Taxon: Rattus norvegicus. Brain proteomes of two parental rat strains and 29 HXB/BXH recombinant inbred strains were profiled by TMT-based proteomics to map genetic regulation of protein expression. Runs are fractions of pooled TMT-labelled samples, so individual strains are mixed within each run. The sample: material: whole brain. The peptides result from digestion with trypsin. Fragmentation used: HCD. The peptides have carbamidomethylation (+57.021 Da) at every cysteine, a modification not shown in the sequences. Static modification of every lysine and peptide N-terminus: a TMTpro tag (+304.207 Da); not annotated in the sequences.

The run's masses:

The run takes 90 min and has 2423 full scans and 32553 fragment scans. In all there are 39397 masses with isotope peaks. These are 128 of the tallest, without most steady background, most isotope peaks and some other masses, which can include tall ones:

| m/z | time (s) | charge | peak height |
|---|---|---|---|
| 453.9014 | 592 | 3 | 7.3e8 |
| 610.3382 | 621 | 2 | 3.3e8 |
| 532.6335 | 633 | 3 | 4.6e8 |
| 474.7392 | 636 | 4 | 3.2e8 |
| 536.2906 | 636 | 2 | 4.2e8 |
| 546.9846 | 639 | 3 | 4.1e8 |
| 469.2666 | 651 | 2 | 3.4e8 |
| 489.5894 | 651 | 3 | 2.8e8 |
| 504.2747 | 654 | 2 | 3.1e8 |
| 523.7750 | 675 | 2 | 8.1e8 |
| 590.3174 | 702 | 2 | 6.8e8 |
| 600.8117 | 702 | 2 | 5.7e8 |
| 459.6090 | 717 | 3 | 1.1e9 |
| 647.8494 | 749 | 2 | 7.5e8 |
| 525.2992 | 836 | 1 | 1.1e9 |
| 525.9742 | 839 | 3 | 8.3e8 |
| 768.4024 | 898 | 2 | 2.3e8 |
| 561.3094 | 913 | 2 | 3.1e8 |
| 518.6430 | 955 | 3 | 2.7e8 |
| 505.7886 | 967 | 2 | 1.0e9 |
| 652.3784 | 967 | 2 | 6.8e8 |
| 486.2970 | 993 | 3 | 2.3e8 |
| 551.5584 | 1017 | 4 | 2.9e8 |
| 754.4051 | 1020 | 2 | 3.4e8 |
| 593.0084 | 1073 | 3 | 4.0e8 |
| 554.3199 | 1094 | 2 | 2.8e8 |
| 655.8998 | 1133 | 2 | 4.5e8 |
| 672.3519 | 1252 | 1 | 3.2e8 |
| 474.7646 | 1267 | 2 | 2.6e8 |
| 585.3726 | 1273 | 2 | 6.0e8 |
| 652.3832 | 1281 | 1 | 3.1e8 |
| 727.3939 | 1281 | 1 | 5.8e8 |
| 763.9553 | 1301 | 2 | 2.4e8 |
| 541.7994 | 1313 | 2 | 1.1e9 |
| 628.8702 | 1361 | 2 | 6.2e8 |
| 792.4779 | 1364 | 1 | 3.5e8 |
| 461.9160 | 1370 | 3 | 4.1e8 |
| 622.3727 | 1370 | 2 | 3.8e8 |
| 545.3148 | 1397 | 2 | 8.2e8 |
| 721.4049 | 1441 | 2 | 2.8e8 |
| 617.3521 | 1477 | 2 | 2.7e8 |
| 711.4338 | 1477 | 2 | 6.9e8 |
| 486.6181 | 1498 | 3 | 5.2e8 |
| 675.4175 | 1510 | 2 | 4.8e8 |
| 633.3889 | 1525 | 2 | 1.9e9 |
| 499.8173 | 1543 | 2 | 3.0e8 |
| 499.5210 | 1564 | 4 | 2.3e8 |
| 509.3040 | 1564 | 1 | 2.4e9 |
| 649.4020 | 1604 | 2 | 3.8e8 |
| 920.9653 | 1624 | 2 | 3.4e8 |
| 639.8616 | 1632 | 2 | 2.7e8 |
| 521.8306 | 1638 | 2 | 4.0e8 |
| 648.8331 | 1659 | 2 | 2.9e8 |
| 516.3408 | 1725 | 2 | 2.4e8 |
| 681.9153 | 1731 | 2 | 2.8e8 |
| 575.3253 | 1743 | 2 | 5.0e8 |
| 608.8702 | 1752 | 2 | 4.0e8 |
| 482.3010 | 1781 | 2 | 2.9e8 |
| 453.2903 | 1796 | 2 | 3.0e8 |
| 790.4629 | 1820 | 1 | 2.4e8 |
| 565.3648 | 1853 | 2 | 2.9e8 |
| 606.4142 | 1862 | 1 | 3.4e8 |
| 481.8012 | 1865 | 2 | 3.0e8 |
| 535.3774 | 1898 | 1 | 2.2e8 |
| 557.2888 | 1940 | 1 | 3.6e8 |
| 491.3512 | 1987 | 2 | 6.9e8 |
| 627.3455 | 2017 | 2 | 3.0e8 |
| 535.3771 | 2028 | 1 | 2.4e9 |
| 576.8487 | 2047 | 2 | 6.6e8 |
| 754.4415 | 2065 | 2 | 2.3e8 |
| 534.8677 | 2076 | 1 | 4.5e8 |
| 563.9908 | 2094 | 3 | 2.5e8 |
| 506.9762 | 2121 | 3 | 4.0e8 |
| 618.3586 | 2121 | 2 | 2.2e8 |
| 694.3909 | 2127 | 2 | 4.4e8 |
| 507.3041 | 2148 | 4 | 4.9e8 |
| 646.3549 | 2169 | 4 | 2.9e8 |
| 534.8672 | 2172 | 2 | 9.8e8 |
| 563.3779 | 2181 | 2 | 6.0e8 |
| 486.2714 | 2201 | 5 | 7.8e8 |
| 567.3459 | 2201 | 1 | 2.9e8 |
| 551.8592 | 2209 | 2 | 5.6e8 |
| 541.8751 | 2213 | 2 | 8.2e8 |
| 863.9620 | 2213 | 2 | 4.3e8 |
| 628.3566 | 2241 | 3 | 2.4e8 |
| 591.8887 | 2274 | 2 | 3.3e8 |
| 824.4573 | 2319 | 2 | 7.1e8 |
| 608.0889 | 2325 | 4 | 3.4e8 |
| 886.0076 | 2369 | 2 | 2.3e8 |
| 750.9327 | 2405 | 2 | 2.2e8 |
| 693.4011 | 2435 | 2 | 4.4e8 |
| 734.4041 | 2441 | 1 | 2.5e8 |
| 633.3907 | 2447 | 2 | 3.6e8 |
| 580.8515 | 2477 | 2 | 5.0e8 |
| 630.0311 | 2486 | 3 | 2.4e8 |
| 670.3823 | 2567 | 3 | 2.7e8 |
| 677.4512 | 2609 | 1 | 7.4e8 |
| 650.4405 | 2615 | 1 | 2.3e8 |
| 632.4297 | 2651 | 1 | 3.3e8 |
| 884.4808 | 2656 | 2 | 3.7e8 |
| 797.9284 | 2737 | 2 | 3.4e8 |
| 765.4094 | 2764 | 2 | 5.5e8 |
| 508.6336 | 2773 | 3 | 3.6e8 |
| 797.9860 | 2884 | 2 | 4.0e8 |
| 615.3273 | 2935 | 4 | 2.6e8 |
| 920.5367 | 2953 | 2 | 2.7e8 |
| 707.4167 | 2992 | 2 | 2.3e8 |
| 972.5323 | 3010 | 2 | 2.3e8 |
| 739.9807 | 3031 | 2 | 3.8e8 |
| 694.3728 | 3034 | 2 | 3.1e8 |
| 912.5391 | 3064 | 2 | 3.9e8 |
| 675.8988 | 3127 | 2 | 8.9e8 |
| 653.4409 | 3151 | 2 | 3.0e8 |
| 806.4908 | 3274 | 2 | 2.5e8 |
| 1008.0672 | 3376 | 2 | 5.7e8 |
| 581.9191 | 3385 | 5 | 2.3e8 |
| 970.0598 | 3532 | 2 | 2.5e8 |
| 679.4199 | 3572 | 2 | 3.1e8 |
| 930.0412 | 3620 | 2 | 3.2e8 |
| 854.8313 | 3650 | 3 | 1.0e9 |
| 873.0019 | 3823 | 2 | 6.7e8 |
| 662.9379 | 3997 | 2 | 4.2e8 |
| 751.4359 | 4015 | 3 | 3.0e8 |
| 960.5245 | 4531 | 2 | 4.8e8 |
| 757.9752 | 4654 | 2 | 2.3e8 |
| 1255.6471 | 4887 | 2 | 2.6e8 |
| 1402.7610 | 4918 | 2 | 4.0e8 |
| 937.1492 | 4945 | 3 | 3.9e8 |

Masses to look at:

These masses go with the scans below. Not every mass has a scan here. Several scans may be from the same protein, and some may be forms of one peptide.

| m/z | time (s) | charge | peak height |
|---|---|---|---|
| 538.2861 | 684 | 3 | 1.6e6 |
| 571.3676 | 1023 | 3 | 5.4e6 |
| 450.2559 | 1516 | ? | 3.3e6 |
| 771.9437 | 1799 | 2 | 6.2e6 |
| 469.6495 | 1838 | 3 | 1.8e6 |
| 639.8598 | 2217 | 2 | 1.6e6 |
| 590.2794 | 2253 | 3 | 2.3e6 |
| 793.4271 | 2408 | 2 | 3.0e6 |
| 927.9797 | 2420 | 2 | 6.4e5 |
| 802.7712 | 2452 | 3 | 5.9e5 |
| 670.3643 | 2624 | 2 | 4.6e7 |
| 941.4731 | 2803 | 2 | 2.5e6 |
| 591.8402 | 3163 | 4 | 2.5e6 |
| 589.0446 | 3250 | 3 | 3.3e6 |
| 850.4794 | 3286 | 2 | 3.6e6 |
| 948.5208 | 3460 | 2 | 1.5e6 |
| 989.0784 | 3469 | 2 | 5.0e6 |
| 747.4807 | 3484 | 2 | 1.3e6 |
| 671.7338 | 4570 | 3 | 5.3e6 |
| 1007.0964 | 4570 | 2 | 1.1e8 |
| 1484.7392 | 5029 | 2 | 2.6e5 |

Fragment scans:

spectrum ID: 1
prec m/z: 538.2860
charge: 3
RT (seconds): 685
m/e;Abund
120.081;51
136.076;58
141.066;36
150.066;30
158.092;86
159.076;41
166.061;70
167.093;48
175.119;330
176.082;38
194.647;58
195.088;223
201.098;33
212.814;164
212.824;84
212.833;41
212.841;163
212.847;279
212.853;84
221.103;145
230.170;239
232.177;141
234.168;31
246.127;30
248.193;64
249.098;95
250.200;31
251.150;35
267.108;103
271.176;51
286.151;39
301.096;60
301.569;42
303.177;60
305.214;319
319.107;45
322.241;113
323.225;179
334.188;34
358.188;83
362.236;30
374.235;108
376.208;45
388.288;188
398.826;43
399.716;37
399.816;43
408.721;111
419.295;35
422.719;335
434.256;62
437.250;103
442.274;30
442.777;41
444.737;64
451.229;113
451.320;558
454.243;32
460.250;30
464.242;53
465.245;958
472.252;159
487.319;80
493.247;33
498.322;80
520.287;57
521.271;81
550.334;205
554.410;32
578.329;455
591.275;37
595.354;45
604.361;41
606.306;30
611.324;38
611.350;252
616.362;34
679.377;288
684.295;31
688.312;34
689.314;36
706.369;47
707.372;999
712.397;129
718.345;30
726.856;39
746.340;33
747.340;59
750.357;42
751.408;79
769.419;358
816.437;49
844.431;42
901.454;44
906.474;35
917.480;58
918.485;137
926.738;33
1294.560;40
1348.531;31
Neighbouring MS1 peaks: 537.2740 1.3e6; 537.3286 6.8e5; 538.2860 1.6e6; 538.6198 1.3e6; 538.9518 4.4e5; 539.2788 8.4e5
Possible peptides:
  CIEHGTCK (prob. 0.99)
Source protein: Teneurin-2 (Tenm2, Q9R1K2)
What each peak is: int GT-H2O 141.066, int GT 159.076, int HG-CO 167.093, int HG 195.088, int EH-H2O 249.098, int EH 267.108, int GTC-H2O 301.096, whole tag 305.214, int GTC 319.107, y4-H2O++ 376.208, b4++ 422.719, a1 437.250, y5-H2O++ 444.737, b5++ 451.229, y1 451.320, b1 465.245, a2 550.334, b2 578.329, y2 611.350, a3 679.377, b3 707.372, y3 712.397, y4-H2O 751.408, y4 769.419, a4 816.437, b4 844.431, b5 901.454, y5 906.474

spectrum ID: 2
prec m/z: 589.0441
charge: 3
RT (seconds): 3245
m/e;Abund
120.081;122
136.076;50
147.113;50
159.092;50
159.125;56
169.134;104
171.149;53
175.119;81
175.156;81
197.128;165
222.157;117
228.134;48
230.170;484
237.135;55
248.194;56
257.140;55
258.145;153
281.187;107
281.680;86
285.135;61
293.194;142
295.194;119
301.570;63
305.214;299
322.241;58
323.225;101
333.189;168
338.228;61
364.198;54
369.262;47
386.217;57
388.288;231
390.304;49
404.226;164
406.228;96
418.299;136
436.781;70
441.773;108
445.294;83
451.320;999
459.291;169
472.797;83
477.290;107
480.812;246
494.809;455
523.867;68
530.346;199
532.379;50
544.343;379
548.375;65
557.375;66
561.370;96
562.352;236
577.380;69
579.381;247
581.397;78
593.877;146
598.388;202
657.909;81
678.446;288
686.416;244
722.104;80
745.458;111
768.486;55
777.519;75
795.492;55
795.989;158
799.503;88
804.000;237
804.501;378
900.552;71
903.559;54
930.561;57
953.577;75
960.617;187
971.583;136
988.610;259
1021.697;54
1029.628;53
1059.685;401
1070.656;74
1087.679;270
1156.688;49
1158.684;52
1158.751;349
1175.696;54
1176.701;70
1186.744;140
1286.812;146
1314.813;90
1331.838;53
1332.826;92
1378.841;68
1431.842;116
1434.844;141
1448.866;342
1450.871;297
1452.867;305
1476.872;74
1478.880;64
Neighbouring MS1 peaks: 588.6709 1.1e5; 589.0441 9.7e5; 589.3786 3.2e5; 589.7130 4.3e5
Possible peptides:
  IRELTAVVQK (prob. 0.99)
Source protein: Small ribosomal subunit protein uS3 (Rps3, P62909)
What each peak is: y2-NH3++ 281.680, whole tag 305.214, a1 390.304, b1 418.299, y1 451.320, b5++ 459.291, b6++ 494.809, b7++ 544.343, b2-NH3 557.375, y2-H2O 561.370, y2-NH3 562.352, y2 579.381, b8++ 593.877, b9++ 657.909, y3 678.446, b3-NH3 686.416, y4 777.519, b4-NH3 799.503, b5-NH3 900.552, a6 960.617, b6-NH3 971.583, b6 988.610, a7 1059.685, b7-NH3 1070.656, b7 1087.679, a8 1158.751, b8 1186.744, a9 1286.812, b9 1314.813

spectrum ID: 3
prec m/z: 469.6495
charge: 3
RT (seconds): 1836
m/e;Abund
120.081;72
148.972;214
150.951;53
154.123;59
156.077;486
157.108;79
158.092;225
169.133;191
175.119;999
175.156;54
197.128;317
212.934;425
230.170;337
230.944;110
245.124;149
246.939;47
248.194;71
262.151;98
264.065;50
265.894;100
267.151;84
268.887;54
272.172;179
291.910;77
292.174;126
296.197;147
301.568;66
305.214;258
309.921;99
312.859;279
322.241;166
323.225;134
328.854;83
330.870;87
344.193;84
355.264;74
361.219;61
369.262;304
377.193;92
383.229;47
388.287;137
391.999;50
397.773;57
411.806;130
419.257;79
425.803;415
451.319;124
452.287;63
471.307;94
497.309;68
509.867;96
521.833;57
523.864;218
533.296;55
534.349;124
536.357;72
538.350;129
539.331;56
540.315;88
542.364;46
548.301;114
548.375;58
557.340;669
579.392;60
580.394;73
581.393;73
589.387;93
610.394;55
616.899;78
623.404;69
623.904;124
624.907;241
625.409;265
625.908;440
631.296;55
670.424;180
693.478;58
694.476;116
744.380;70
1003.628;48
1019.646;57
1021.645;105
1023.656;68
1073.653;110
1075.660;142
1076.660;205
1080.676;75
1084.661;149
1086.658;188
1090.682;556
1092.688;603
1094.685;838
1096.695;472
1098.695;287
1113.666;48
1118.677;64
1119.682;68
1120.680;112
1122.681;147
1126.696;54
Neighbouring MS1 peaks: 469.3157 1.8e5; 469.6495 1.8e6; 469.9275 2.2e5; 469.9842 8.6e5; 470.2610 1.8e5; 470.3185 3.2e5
Possible peptides:
  KIPVVSR (prob. 0.70)
Source protein: Splicing factor, arginine/serine-rich 14 (Predicted) (Sugp2, A6KA71), if the peptide is right
What each peak is: y1-H2O 157.108, y1-NH3 158.092, y1 175.119, y2-NH3 245.124, y2 262.151, int PVV 296.197, whole tag 305.214, y3-NH3 344.193, y3 361.219, b1++ 369.262, int PVVS 383.229, b2++ 425.803, b4++ 523.864, y5-H2O 539.331, y5-NH3 540.315, y5 557.340, y6 670.424

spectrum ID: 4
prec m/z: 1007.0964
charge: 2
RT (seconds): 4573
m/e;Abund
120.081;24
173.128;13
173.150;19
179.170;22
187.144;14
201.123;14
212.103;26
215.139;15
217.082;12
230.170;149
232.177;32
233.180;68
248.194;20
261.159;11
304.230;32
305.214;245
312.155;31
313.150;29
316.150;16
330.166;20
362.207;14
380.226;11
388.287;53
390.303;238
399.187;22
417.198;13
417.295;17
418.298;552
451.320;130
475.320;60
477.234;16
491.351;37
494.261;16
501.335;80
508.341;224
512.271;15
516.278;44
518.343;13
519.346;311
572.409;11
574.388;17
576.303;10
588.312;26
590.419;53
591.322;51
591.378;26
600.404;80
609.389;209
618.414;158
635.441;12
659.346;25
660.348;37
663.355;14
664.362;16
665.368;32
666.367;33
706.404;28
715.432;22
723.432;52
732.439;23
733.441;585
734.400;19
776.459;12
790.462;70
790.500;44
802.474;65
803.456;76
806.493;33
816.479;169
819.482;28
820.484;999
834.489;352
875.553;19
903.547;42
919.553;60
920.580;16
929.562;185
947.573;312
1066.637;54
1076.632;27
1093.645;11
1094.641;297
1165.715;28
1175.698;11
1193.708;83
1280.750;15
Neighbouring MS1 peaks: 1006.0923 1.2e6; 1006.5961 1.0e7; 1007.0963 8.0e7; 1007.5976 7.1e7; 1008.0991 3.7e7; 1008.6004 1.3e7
Possible peptides:
  LTVDTIFVPNTGK (prob. 0.99)
Source protein: Non-selective voltage-gated ion channel VDAC3 (Vdac3, Q9R1Z0)
What each peak is: F immonium 120.081, int TV-CO 173.128, int TI-CO 187.144, int TV 201.123, int PN 212.103, int TI 215.139, int DT 217.082, int IF 261.159, whole tag 305.214, int DTI-H2O 312.155, int PNT 313.150, int TVD 316.150, int DTI 330.166, int TIF 362.207, a1 390.303, int TVDT 417.198, b1 418.298, y1 451.320, int DTIF 477.234, a2 491.351, b2-H2O 501.335, y2 508.341, b2 519.346, a3 590.419, y3-H2O 591.378, b3-H2O 600.404, y3 609.389, b3 618.414, y4-NH3 706.404, b4-H2O 715.432, y4 723.432, b4 733.441, y5-H2O 802.474, y5-NH3 803.456, a5 806.493, b5-H2O 816.479, y5 820.484, b5 834.489, y6 919.553, b6-H2O 929.562, b6 947.573, b7-H2O 1076.632, b7 1094.641, a8 1165.715, b8-H2O 1175.698, b8 1193.708, y9 1280.750

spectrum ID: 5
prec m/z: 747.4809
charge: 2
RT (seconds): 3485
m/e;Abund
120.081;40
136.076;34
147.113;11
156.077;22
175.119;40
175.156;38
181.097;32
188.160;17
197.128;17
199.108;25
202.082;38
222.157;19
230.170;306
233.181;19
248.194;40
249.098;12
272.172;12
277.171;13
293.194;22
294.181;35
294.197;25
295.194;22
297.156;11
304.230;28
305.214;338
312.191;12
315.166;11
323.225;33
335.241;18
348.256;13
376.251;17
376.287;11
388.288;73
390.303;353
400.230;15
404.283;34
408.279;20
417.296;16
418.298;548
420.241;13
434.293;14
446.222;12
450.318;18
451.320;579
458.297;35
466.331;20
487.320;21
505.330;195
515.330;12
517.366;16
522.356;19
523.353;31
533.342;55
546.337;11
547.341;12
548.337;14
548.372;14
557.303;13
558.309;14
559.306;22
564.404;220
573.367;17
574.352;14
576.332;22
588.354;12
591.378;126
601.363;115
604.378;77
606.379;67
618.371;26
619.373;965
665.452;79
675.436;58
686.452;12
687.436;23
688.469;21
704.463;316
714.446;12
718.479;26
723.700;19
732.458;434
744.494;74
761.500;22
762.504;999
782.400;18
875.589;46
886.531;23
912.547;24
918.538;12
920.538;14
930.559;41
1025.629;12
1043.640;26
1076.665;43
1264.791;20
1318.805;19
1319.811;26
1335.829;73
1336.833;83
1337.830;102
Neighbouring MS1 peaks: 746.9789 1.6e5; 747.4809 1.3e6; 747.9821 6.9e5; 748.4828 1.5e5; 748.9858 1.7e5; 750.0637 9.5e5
Possible peptides:
  ISNIPTIK (prob. 0.99)
Source protein: Glutathione S-transferase alpha-4 (Gsta4, P14942)
What each peak is: int PT-H2O 181.097, int PT 199.108, int SN 202.082, int IPT-H2O 294.181, int SNI-H2O 297.156, whole tag 305.214, int IPT 312.191, int SNI 315.166, a1 390.303, b1 418.298, y1-NH3 434.293, y1 451.320, b2-H2O 487.320, b2 505.330, y2 564.404, a3 591.378, b3-H2O 601.363, b3 619.373, y3 665.452, a4 704.463, b4-H2O 714.446, b4 732.458, y4-H2O 744.494, y4 762.504, y5 875.589, b6-H2O 912.547, b6 930.559, b7-H2O 1025.629, b7 1043.640, y7 1076.665

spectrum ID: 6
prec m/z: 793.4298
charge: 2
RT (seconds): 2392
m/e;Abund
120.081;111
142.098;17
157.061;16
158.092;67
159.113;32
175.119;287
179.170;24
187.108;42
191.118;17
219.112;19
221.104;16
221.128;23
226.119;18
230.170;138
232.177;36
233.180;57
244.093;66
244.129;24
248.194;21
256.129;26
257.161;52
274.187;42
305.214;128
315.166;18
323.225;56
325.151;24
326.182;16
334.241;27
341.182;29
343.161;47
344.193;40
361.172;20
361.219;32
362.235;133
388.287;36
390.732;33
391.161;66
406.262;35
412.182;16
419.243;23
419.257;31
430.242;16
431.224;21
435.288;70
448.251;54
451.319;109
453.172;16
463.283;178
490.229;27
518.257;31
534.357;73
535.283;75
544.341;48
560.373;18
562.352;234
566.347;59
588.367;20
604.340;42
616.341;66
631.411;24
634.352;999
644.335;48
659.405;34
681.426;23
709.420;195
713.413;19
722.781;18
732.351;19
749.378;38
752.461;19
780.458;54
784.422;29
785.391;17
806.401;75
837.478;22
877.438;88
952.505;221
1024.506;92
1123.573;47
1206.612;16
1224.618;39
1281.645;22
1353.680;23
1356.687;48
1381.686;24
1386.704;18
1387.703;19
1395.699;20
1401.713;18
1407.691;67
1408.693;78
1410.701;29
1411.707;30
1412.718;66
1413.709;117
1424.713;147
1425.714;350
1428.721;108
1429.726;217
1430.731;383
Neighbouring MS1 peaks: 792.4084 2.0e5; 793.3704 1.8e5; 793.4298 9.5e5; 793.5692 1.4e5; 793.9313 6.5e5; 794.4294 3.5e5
Possible peptides:
  GTVFAGDVSSSVR (prob. 0.99)
Source protein: Adhesion G protein-coupled receptor L2 (Adgrl2, O88923)
What each peak is: F immonium 120.081, y1-NH3 158.092, int VS-CO 159.113, y1 175.119, int VS 187.108, int FA-CO 191.118, int FA 219.112, int AGD 244.093, y2-NH3 257.161, y2 274.187, whole tag 305.214, a1 334.241, int AGDV 343.161, y3-NH3 344.193, int VSSS 361.172, y3 361.219, b1 362.235, int FAGD 391.161, y4-H2O 430.242, y4-NH3 431.224, a2 435.288, y4 448.251, b2 463.283, y5-NH3 518.257, a3 534.357, y5 535.283, b3-H2O 544.341, b3 562.352, y6-H2O 616.341, y6 634.352, a4 681.426, b4 709.420, y7-NH3 732.351, y7 749.378, a5 752.461, b5 780.458, parent-H2O++ 784.422, y8 806.401, b6 837.478, y9 877.438, b7 952.505, y10 1024.506, y11 1123.573, y12-H2O 1206.612, y12 1224.618

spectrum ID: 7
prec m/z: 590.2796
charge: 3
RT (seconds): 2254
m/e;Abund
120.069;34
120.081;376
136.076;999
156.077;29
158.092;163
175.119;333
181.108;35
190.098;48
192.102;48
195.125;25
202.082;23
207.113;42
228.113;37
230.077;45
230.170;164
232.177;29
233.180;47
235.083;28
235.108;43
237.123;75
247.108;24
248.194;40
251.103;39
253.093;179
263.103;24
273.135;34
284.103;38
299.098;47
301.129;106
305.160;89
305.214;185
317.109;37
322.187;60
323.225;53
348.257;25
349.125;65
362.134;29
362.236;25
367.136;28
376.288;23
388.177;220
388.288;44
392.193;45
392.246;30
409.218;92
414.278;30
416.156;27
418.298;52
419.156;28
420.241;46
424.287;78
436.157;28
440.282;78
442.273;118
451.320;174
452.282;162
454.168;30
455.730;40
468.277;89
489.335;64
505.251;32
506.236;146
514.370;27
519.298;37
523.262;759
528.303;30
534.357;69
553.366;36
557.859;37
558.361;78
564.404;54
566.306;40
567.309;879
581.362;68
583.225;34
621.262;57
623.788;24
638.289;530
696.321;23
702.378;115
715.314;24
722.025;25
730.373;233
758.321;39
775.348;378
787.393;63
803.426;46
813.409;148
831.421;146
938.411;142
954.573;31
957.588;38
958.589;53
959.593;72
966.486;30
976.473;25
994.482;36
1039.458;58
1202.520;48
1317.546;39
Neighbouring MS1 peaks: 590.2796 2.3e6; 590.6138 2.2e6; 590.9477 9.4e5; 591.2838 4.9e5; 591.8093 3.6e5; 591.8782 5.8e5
Possible peptides:
  FDYTYHDNSFR (prob. 0.99)
Source protein: Teneurin-2 (Tenm2, Q9R1K2)
What each peak is: F immonium 120.081, Y immonium 136.076, y1-NH3 158.092, y1 175.119, int NS 202.082, int SF-CO 207.113, int DN 230.077, int SF 235.108, int HD 253.093, int YH-CO 273.135, int DNS-H2O 299.098, int YH 301.129, y2-NH3 305.160, whole tag 305.214, int DNS 317.109, y2 322.187, int HDN 367.136, y6++ 388.177, y3-NH3 392.193, y3 409.218, int YHD 416.156, a1 424.287, b1 452.282, int HDNS 454.168, y4-H2O 505.251, y4-NH3 506.236, y4 523.262, b2 567.309, y5-NH3 621.262, b7++ 623.788, y5 638.289, a3 702.378, b9-H2O++ 715.314, b3 730.373, y6-NH3 758.321, y6 775.348, a4 803.426, b4-H2O 813.409, b4 831.421, y7 938.411, a5 966.486, b5-H2O 976.473, b5 994.482, y8 1039.458, y9 1202.520, y10 1317.546

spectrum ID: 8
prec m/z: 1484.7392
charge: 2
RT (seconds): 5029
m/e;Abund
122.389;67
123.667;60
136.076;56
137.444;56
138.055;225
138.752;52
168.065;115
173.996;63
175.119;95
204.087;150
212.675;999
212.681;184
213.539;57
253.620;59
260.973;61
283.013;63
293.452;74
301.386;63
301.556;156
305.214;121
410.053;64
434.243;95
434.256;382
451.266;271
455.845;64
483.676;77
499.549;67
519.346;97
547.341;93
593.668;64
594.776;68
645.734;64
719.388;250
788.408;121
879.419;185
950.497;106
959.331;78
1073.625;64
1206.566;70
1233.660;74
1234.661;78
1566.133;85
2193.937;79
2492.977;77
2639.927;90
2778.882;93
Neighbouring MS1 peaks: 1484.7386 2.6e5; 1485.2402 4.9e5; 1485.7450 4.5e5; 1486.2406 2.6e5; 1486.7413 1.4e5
Possible peptides:
  EIGDCVPGAGATSTDLCLPALDYLR (prob. 0.90)
Source protein: ARFGEF family member 3 (Arfgef3, A0A8I5ZMK5)
What each peak is: Y immonium 136.076, y1 175.119, whole tag 305.214, y3-NH3 434.243, b1 434.256, y3 451.266, a2 519.346, b2 547.341, b4 719.388, b5 879.419, y10 1233.660, y10 isotope 1234.661

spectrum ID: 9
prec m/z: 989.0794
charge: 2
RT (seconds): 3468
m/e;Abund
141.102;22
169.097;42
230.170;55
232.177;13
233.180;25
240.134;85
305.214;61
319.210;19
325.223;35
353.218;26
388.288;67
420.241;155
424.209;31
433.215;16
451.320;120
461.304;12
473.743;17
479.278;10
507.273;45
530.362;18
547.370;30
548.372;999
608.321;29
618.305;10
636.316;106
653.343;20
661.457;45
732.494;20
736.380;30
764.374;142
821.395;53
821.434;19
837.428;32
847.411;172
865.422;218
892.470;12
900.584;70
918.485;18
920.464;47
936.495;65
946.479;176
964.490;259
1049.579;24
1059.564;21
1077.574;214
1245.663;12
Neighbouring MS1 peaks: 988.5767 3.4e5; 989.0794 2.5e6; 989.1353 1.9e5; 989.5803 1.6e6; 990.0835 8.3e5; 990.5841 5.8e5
Possible peptides:
  DSEQTVIPAAIPK (prob. 0.99)
Source protein: Serine/threonine-protein kinase WNK1 (Wnk1, Q9JIH7)
What each peak is: int PA-CO 141.102, int PA 169.097, int PAA 240.134, whole tag 305.214, int IPAA 353.218, b1 420.241, y1 451.320, a2 479.278, b2 507.273, y2-H2O 530.362, y2 548.372, a3 608.321, b3-H2O 618.305, b3 636.316, y3 661.457, y4 732.494, a4 736.380, b4 764.374, a5 837.428, b5-H2O 847.411, b5 865.422, y6 900.584, a6 936.495, b6-H2O 946.479, b6 964.490, a7 1049.579, b7-H2O 1059.564, b7 1077.574, b9 1245.663

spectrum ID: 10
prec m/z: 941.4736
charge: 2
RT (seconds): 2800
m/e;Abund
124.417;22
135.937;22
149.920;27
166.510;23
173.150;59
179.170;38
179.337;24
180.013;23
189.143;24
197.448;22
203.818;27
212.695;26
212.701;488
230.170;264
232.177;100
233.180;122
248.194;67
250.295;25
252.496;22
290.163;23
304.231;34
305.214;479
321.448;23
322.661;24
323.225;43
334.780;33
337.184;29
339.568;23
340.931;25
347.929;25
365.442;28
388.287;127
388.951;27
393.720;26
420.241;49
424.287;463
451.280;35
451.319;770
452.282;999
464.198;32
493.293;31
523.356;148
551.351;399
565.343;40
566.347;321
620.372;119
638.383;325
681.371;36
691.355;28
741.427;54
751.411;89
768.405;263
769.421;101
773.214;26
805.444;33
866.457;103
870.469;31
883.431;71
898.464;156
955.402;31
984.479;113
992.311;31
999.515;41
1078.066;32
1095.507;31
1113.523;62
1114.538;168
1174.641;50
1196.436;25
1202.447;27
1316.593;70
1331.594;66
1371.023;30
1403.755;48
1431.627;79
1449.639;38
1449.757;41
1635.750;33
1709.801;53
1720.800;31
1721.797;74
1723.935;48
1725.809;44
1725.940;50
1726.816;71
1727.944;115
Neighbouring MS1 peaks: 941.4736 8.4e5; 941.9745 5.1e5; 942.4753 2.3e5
Possible peptides:
  FVSMETDSDDK (prob. 0.99)
Source protein: ARFGEF family member 3 (Arfgef3, A0A8I5ZMK5)
What each peak is: whole tag 305.214, a1 424.287, y1 451.319, b1 452.282, a2 523.356, b2 551.351, y2 566.347, b3-H2O 620.372, b3 638.383, y3 681.371, a4 741.427, b4-H2O 751.411, y4 768.405, b4 769.421, a5 870.469, y5 883.431, b5 898.464, y6 984.479, b6 999.515, y7-H2O 1095.507, y7 1113.523, b7 1114.538, b9 1316.593, y9 1331.594, b10 1431.627

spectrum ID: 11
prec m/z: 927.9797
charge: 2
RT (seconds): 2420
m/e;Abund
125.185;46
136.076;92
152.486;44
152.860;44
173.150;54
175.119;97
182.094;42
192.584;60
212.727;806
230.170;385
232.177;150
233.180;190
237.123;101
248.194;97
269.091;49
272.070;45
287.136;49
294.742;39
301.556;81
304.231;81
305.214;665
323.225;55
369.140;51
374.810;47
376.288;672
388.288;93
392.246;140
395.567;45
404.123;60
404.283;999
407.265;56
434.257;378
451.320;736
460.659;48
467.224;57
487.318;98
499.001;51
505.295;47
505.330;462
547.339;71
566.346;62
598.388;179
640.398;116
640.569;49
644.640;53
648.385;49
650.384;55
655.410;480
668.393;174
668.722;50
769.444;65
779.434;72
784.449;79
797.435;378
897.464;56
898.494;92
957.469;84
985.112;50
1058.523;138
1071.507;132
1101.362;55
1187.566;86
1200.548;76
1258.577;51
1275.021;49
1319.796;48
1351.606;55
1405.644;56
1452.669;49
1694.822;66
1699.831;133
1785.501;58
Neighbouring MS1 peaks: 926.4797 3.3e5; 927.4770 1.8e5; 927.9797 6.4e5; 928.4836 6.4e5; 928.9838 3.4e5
Possible peptides:
  VTYECNEGFK (prob. 0.99)
Source protein: Multiple domain complement regulator 1 (Csmd1, Q45NC2)
What each peak is: Y immonium 136.076, whole tag 305.214, a1 376.288, int ECN 404.123, b1 404.283, y1 451.320, b2-H2O 487.318, b2 505.330, y2 598.388, a3 640.398, b3-H2O 650.384, y3 655.410, b3 668.393, a4 769.444, y4 784.449, b4 797.435, y5 898.494, b5 957.469, y6 1058.523, b6 1071.507, y7 1187.566, b7 1200.548

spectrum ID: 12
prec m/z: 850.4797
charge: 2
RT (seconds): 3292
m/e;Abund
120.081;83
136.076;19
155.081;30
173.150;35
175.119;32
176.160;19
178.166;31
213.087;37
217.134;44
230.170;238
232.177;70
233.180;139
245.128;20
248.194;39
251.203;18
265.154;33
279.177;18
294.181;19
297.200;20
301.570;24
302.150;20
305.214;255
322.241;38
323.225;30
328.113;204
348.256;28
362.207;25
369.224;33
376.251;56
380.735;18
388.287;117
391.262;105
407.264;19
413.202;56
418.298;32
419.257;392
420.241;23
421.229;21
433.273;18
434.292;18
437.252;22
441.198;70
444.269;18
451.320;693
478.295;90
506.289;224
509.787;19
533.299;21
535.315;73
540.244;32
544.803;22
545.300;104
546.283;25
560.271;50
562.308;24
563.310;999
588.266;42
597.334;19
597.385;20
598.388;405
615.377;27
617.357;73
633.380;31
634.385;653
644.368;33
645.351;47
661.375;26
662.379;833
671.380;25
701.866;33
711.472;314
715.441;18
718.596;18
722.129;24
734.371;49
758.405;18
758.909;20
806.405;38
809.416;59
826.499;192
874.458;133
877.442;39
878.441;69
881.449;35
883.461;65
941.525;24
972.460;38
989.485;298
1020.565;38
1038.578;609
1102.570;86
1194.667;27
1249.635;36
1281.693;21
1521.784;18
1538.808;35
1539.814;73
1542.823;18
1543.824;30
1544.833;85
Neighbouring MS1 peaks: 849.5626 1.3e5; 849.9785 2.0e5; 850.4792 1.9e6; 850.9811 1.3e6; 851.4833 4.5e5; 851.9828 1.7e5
Possible peptides:
  NSGVPDDIFK (prob. 0.99)
Source protein: Protein flightless-1 homolog (Flii, Q5RKI5)
What each peak is: F immonium 120.081, int PD 213.087, whole tag 305.214, int PDD 328.113, a1 391.262, b1 419.257, y1-NH3 434.292, int PDDI 441.198, y1 451.320, a2 478.295, b2 506.289, a3 535.315, b3-H2O 545.300, b3-NH3 546.283, b3 563.310, int PDDIF 588.266, y2 598.388, a4 634.385, b4-H2O 644.368, b4-NH3 645.351, b4 662.379, y3 711.472, y4 826.499, b6 874.458, y5 941.525, b7-NH3 972.460, b7 989.485, y6-H2O 1020.565, y6 1038.578, b8 1102.570, y8 1194.667, b9 1249.635, y9 1281.693

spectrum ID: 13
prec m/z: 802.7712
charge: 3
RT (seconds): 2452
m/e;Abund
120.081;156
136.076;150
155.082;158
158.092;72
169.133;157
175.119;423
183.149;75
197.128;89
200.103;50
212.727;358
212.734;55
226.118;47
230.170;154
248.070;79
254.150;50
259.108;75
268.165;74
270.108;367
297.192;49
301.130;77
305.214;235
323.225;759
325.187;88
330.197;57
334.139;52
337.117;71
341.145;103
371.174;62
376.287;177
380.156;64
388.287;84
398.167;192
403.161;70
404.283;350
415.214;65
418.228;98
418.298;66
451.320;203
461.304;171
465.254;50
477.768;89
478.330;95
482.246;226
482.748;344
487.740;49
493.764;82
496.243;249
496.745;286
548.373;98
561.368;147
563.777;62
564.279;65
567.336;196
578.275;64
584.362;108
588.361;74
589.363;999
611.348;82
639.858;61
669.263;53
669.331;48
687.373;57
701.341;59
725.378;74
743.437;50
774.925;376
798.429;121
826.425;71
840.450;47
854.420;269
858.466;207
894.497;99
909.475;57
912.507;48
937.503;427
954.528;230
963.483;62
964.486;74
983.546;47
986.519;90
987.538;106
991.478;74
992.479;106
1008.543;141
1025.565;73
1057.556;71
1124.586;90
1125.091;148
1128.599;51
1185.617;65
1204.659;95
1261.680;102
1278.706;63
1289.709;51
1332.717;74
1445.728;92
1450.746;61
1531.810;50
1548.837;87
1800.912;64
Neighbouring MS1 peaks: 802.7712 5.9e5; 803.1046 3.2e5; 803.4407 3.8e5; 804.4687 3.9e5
Possible peptides:
  VGQPGDAGAAGPVAPLCPGRVR (prob. 0.99)
Source protein: Alpha-2-HS-glycoprotein (Ahsg, P24090)
What each peak is: int PG 155.082, y1-NH3 158.092, int PV-CO 169.133, y1 175.119, int PV 197.128, int AGA 200.103, int QP 226.118, int GPV 254.150, int PVA 268.165, int PGD 270.108, whole tag 305.214, int AGPV 325.187, int PGDA 341.145, int PLC 371.174, a1 376.287, int QPGD 398.167, b1 404.283, b2 461.304, y8++ 477.768, a3 561.368, y5-NH3 567.336, y5 584.362, b3 589.363, y11++ 611.348, y12++ 639.858, b5 743.437, y16++ 774.925, b6-H2O 840.450, b6 858.466, y19++ 909.475, y8-NH3 937.503, y8 954.528, b8 986.519, y9-NH3 1008.543, y9 1025.565, b9 1057.556, b10 1128.599, b11 1185.617, y11-NH3 1204.659, y12-NH3 1261.680, y12 1278.706, y13-NH3 1332.717, b15-H2O 1531.810, y16 1548.837, y19-NH3 1800.912

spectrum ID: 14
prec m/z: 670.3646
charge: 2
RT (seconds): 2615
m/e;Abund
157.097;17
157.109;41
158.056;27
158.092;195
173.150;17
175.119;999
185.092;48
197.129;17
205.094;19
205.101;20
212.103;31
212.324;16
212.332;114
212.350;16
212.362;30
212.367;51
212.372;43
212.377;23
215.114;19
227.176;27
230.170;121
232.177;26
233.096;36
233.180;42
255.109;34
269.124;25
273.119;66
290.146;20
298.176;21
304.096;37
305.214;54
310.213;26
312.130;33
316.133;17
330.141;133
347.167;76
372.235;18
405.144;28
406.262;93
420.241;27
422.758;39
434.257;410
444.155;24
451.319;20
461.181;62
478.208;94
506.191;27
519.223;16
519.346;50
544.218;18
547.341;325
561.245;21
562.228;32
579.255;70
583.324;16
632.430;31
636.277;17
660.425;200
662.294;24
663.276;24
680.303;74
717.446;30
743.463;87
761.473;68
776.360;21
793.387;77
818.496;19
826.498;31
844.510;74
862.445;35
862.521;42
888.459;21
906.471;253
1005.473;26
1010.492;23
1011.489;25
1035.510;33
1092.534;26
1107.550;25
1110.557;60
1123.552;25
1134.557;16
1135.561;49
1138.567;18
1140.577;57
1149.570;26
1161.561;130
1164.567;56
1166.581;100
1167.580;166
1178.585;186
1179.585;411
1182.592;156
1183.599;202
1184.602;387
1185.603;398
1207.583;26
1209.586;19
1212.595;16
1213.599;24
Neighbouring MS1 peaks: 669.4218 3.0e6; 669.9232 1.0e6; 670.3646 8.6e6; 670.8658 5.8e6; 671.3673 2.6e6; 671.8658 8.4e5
Possible peptides:
  ELLTTMGDR (prob. 0.99)
Source protein: Myosin regulatory light chain RLC-A (Rlc-a, P13832) (or a close relative)
What each peak is: y1-H2O 157.109, y1-NH3 158.092, y1 175.119, int TM-CO 205.101, int LL 227.176, int TM 233.096, y2-NH3 273.119, y2 290.146, int MGD 304.096, whole tag 305.214, y3-NH3 330.141, y3 347.167, int TMGD 405.144, a1 406.262, b1 434.257, y4-NH3 461.181, y4 478.208, a2 519.346, b2 547.341, y5-H2O 561.245, y5-NH3 562.228, y5 579.255, a3 632.430, b3 660.425, y6-H2O 662.294, y6-NH3 663.276, y6 680.303, b4-H2O 743.463, b4 761.473, y7-NH3 776.360, y7 793.387, b5-H2O 844.510, b5 862.521, y8-H2O 888.459, y8 906.471

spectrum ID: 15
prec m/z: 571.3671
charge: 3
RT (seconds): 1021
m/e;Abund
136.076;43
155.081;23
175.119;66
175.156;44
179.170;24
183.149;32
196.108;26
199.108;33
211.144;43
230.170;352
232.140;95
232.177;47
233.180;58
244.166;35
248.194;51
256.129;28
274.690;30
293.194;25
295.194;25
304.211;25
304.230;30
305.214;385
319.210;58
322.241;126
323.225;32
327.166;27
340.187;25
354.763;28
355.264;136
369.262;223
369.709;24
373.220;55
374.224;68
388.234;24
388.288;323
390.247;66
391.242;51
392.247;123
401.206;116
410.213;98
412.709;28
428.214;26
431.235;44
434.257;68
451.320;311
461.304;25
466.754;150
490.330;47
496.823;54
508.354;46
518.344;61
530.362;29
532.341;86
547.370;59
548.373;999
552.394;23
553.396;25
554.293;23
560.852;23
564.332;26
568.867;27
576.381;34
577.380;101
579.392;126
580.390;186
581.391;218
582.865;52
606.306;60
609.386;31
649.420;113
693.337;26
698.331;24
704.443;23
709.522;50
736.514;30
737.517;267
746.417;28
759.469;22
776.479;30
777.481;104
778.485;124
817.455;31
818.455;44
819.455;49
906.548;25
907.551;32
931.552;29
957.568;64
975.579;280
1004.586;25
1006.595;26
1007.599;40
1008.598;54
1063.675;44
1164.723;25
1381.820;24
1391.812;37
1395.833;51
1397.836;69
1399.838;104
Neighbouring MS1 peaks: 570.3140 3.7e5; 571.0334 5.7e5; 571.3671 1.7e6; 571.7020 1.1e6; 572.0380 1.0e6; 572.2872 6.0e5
Possible peptides:
  KPTGATPK (prob. 0.99)
Source protein: Histone H1.5 (H1-5, D3ZBN0)
What each peak is: int PTG 256.129, y2++ 274.690, whole tag 305.214, int PTGA 327.166, b1++ 369.262, int PTGAT 428.214, y1 451.320, b4++ 496.823, y2-H2O 530.362, b5++ 532.341, y2 548.373, b6++ 582.865, y3 649.420, a1 709.522, b1 737.517, y5-H2O 759.469, y5 777.481, y7-H2O 957.568, y7 975.579, b5 1063.675, b6 1164.723

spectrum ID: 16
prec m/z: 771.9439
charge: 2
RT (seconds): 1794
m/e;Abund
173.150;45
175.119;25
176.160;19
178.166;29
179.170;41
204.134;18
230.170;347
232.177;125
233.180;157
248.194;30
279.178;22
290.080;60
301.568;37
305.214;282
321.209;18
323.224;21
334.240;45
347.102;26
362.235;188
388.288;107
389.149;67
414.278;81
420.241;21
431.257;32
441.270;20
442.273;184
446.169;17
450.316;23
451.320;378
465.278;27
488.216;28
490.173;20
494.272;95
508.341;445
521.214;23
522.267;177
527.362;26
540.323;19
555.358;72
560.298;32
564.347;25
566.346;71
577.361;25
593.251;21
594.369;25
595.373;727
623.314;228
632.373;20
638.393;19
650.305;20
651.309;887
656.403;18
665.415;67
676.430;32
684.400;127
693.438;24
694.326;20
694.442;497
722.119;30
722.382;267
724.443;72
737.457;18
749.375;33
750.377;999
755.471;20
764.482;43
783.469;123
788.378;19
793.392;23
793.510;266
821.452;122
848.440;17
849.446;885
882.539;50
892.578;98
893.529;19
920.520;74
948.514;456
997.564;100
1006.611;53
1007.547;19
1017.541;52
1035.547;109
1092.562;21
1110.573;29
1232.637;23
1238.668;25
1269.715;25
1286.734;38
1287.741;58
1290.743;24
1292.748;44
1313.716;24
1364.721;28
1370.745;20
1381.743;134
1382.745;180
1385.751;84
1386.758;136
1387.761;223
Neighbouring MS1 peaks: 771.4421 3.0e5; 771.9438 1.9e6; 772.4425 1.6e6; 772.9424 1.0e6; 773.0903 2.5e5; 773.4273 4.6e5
Possible peptides:
  GCEVVVSGK (prob. 0.99)
Source protein: Small ribosomal subunit protein uS3 (Rps3, P62909)
What each peak is: int CE 290.080, whole tag 305.214, a1 334.240, b1 362.235, int CEV 389.149, y1 451.320, int CEVV 488.216, a2 494.272, y2 508.341, b2 522.267, y3-H2O 577.361, y3 595.373, a3 623.314, b3 651.309, y4-H2O 676.430, y4 694.442, a4 722.382, b4 750.377, y5 793.510, a5 821.452, b5 849.446, y6 892.578, a6 920.520, b6 948.514, a7 1007.547, b7-H2O 1017.541, b7 1035.547, b8 1092.562

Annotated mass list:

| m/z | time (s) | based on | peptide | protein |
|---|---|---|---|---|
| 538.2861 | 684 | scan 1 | CIEHGTCK | Tenm2 |
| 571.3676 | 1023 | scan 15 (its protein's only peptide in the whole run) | KPTGATPK | H1-5 (rests on one peptide) |
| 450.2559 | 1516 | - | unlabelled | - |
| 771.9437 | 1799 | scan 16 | GCEVVVSGK | Rps3 |
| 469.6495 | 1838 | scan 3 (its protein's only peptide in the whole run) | KIPVVSR (uncertain) | Sugp2, if the peptide is right (rests on one peptide) |
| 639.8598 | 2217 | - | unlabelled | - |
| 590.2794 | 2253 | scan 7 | FDYTYHDNSFR | Tenm2 |
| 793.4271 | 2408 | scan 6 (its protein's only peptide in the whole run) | GTVFAGDVSSSVR | Adgrl2 (rests on one peptide) |
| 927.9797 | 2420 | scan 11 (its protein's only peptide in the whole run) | VTYECNEGFK | Csmd1 (rests on one peptide) |
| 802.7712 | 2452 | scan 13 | VGQPGDAGAAGPVAPLCPGRVR | Ahsg |
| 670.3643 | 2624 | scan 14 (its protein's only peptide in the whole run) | ELLTTMGDR | Rlc-a (or a close relative) (rests on one peptide) |
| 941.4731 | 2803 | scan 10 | FVSMETDSDDK | Arfgef3 |
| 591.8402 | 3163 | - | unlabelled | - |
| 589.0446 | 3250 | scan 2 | IRELTAVVQK | Rps3 |
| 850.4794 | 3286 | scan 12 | NSGVPDDIFK | Flii |
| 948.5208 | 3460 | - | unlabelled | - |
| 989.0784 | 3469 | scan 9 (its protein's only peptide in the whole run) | DSEQTVIPAAIPK | Wnk1 (rests on one peptide) |
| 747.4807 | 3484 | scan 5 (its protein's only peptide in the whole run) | ISNIPTIK | Gsta4 (rests on one peptide) |
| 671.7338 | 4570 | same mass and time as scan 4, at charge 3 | LTVDTIFVPNTGK | Vdac3 |
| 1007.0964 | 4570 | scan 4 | LTVDTIFVPNTGK | Vdac3 |
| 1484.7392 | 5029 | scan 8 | EIGDCVPGAGATSTDLCLPALDYLR | Arfgef3 |

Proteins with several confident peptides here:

- Scans 1 and 7: 2 peptides of Teneurin-2 (Tenm2, Q9R1K2). These scans cover residues 774-781 and 2089-2099 of its 2774 residues.
- Scans 2 and 16: 2 peptides of Small ribosomal subunit protein uS3 (Rps3, P62909). These scans cover residues 66-75 and 133-141 of its 243 residues.
- Scans 8 and 10: 2 peptides of ARFGEF family member 3 (Arfgef3, A0A8I5ZMK5). These scans cover residues 81-91 and 1368-1392 of its 2171 residues.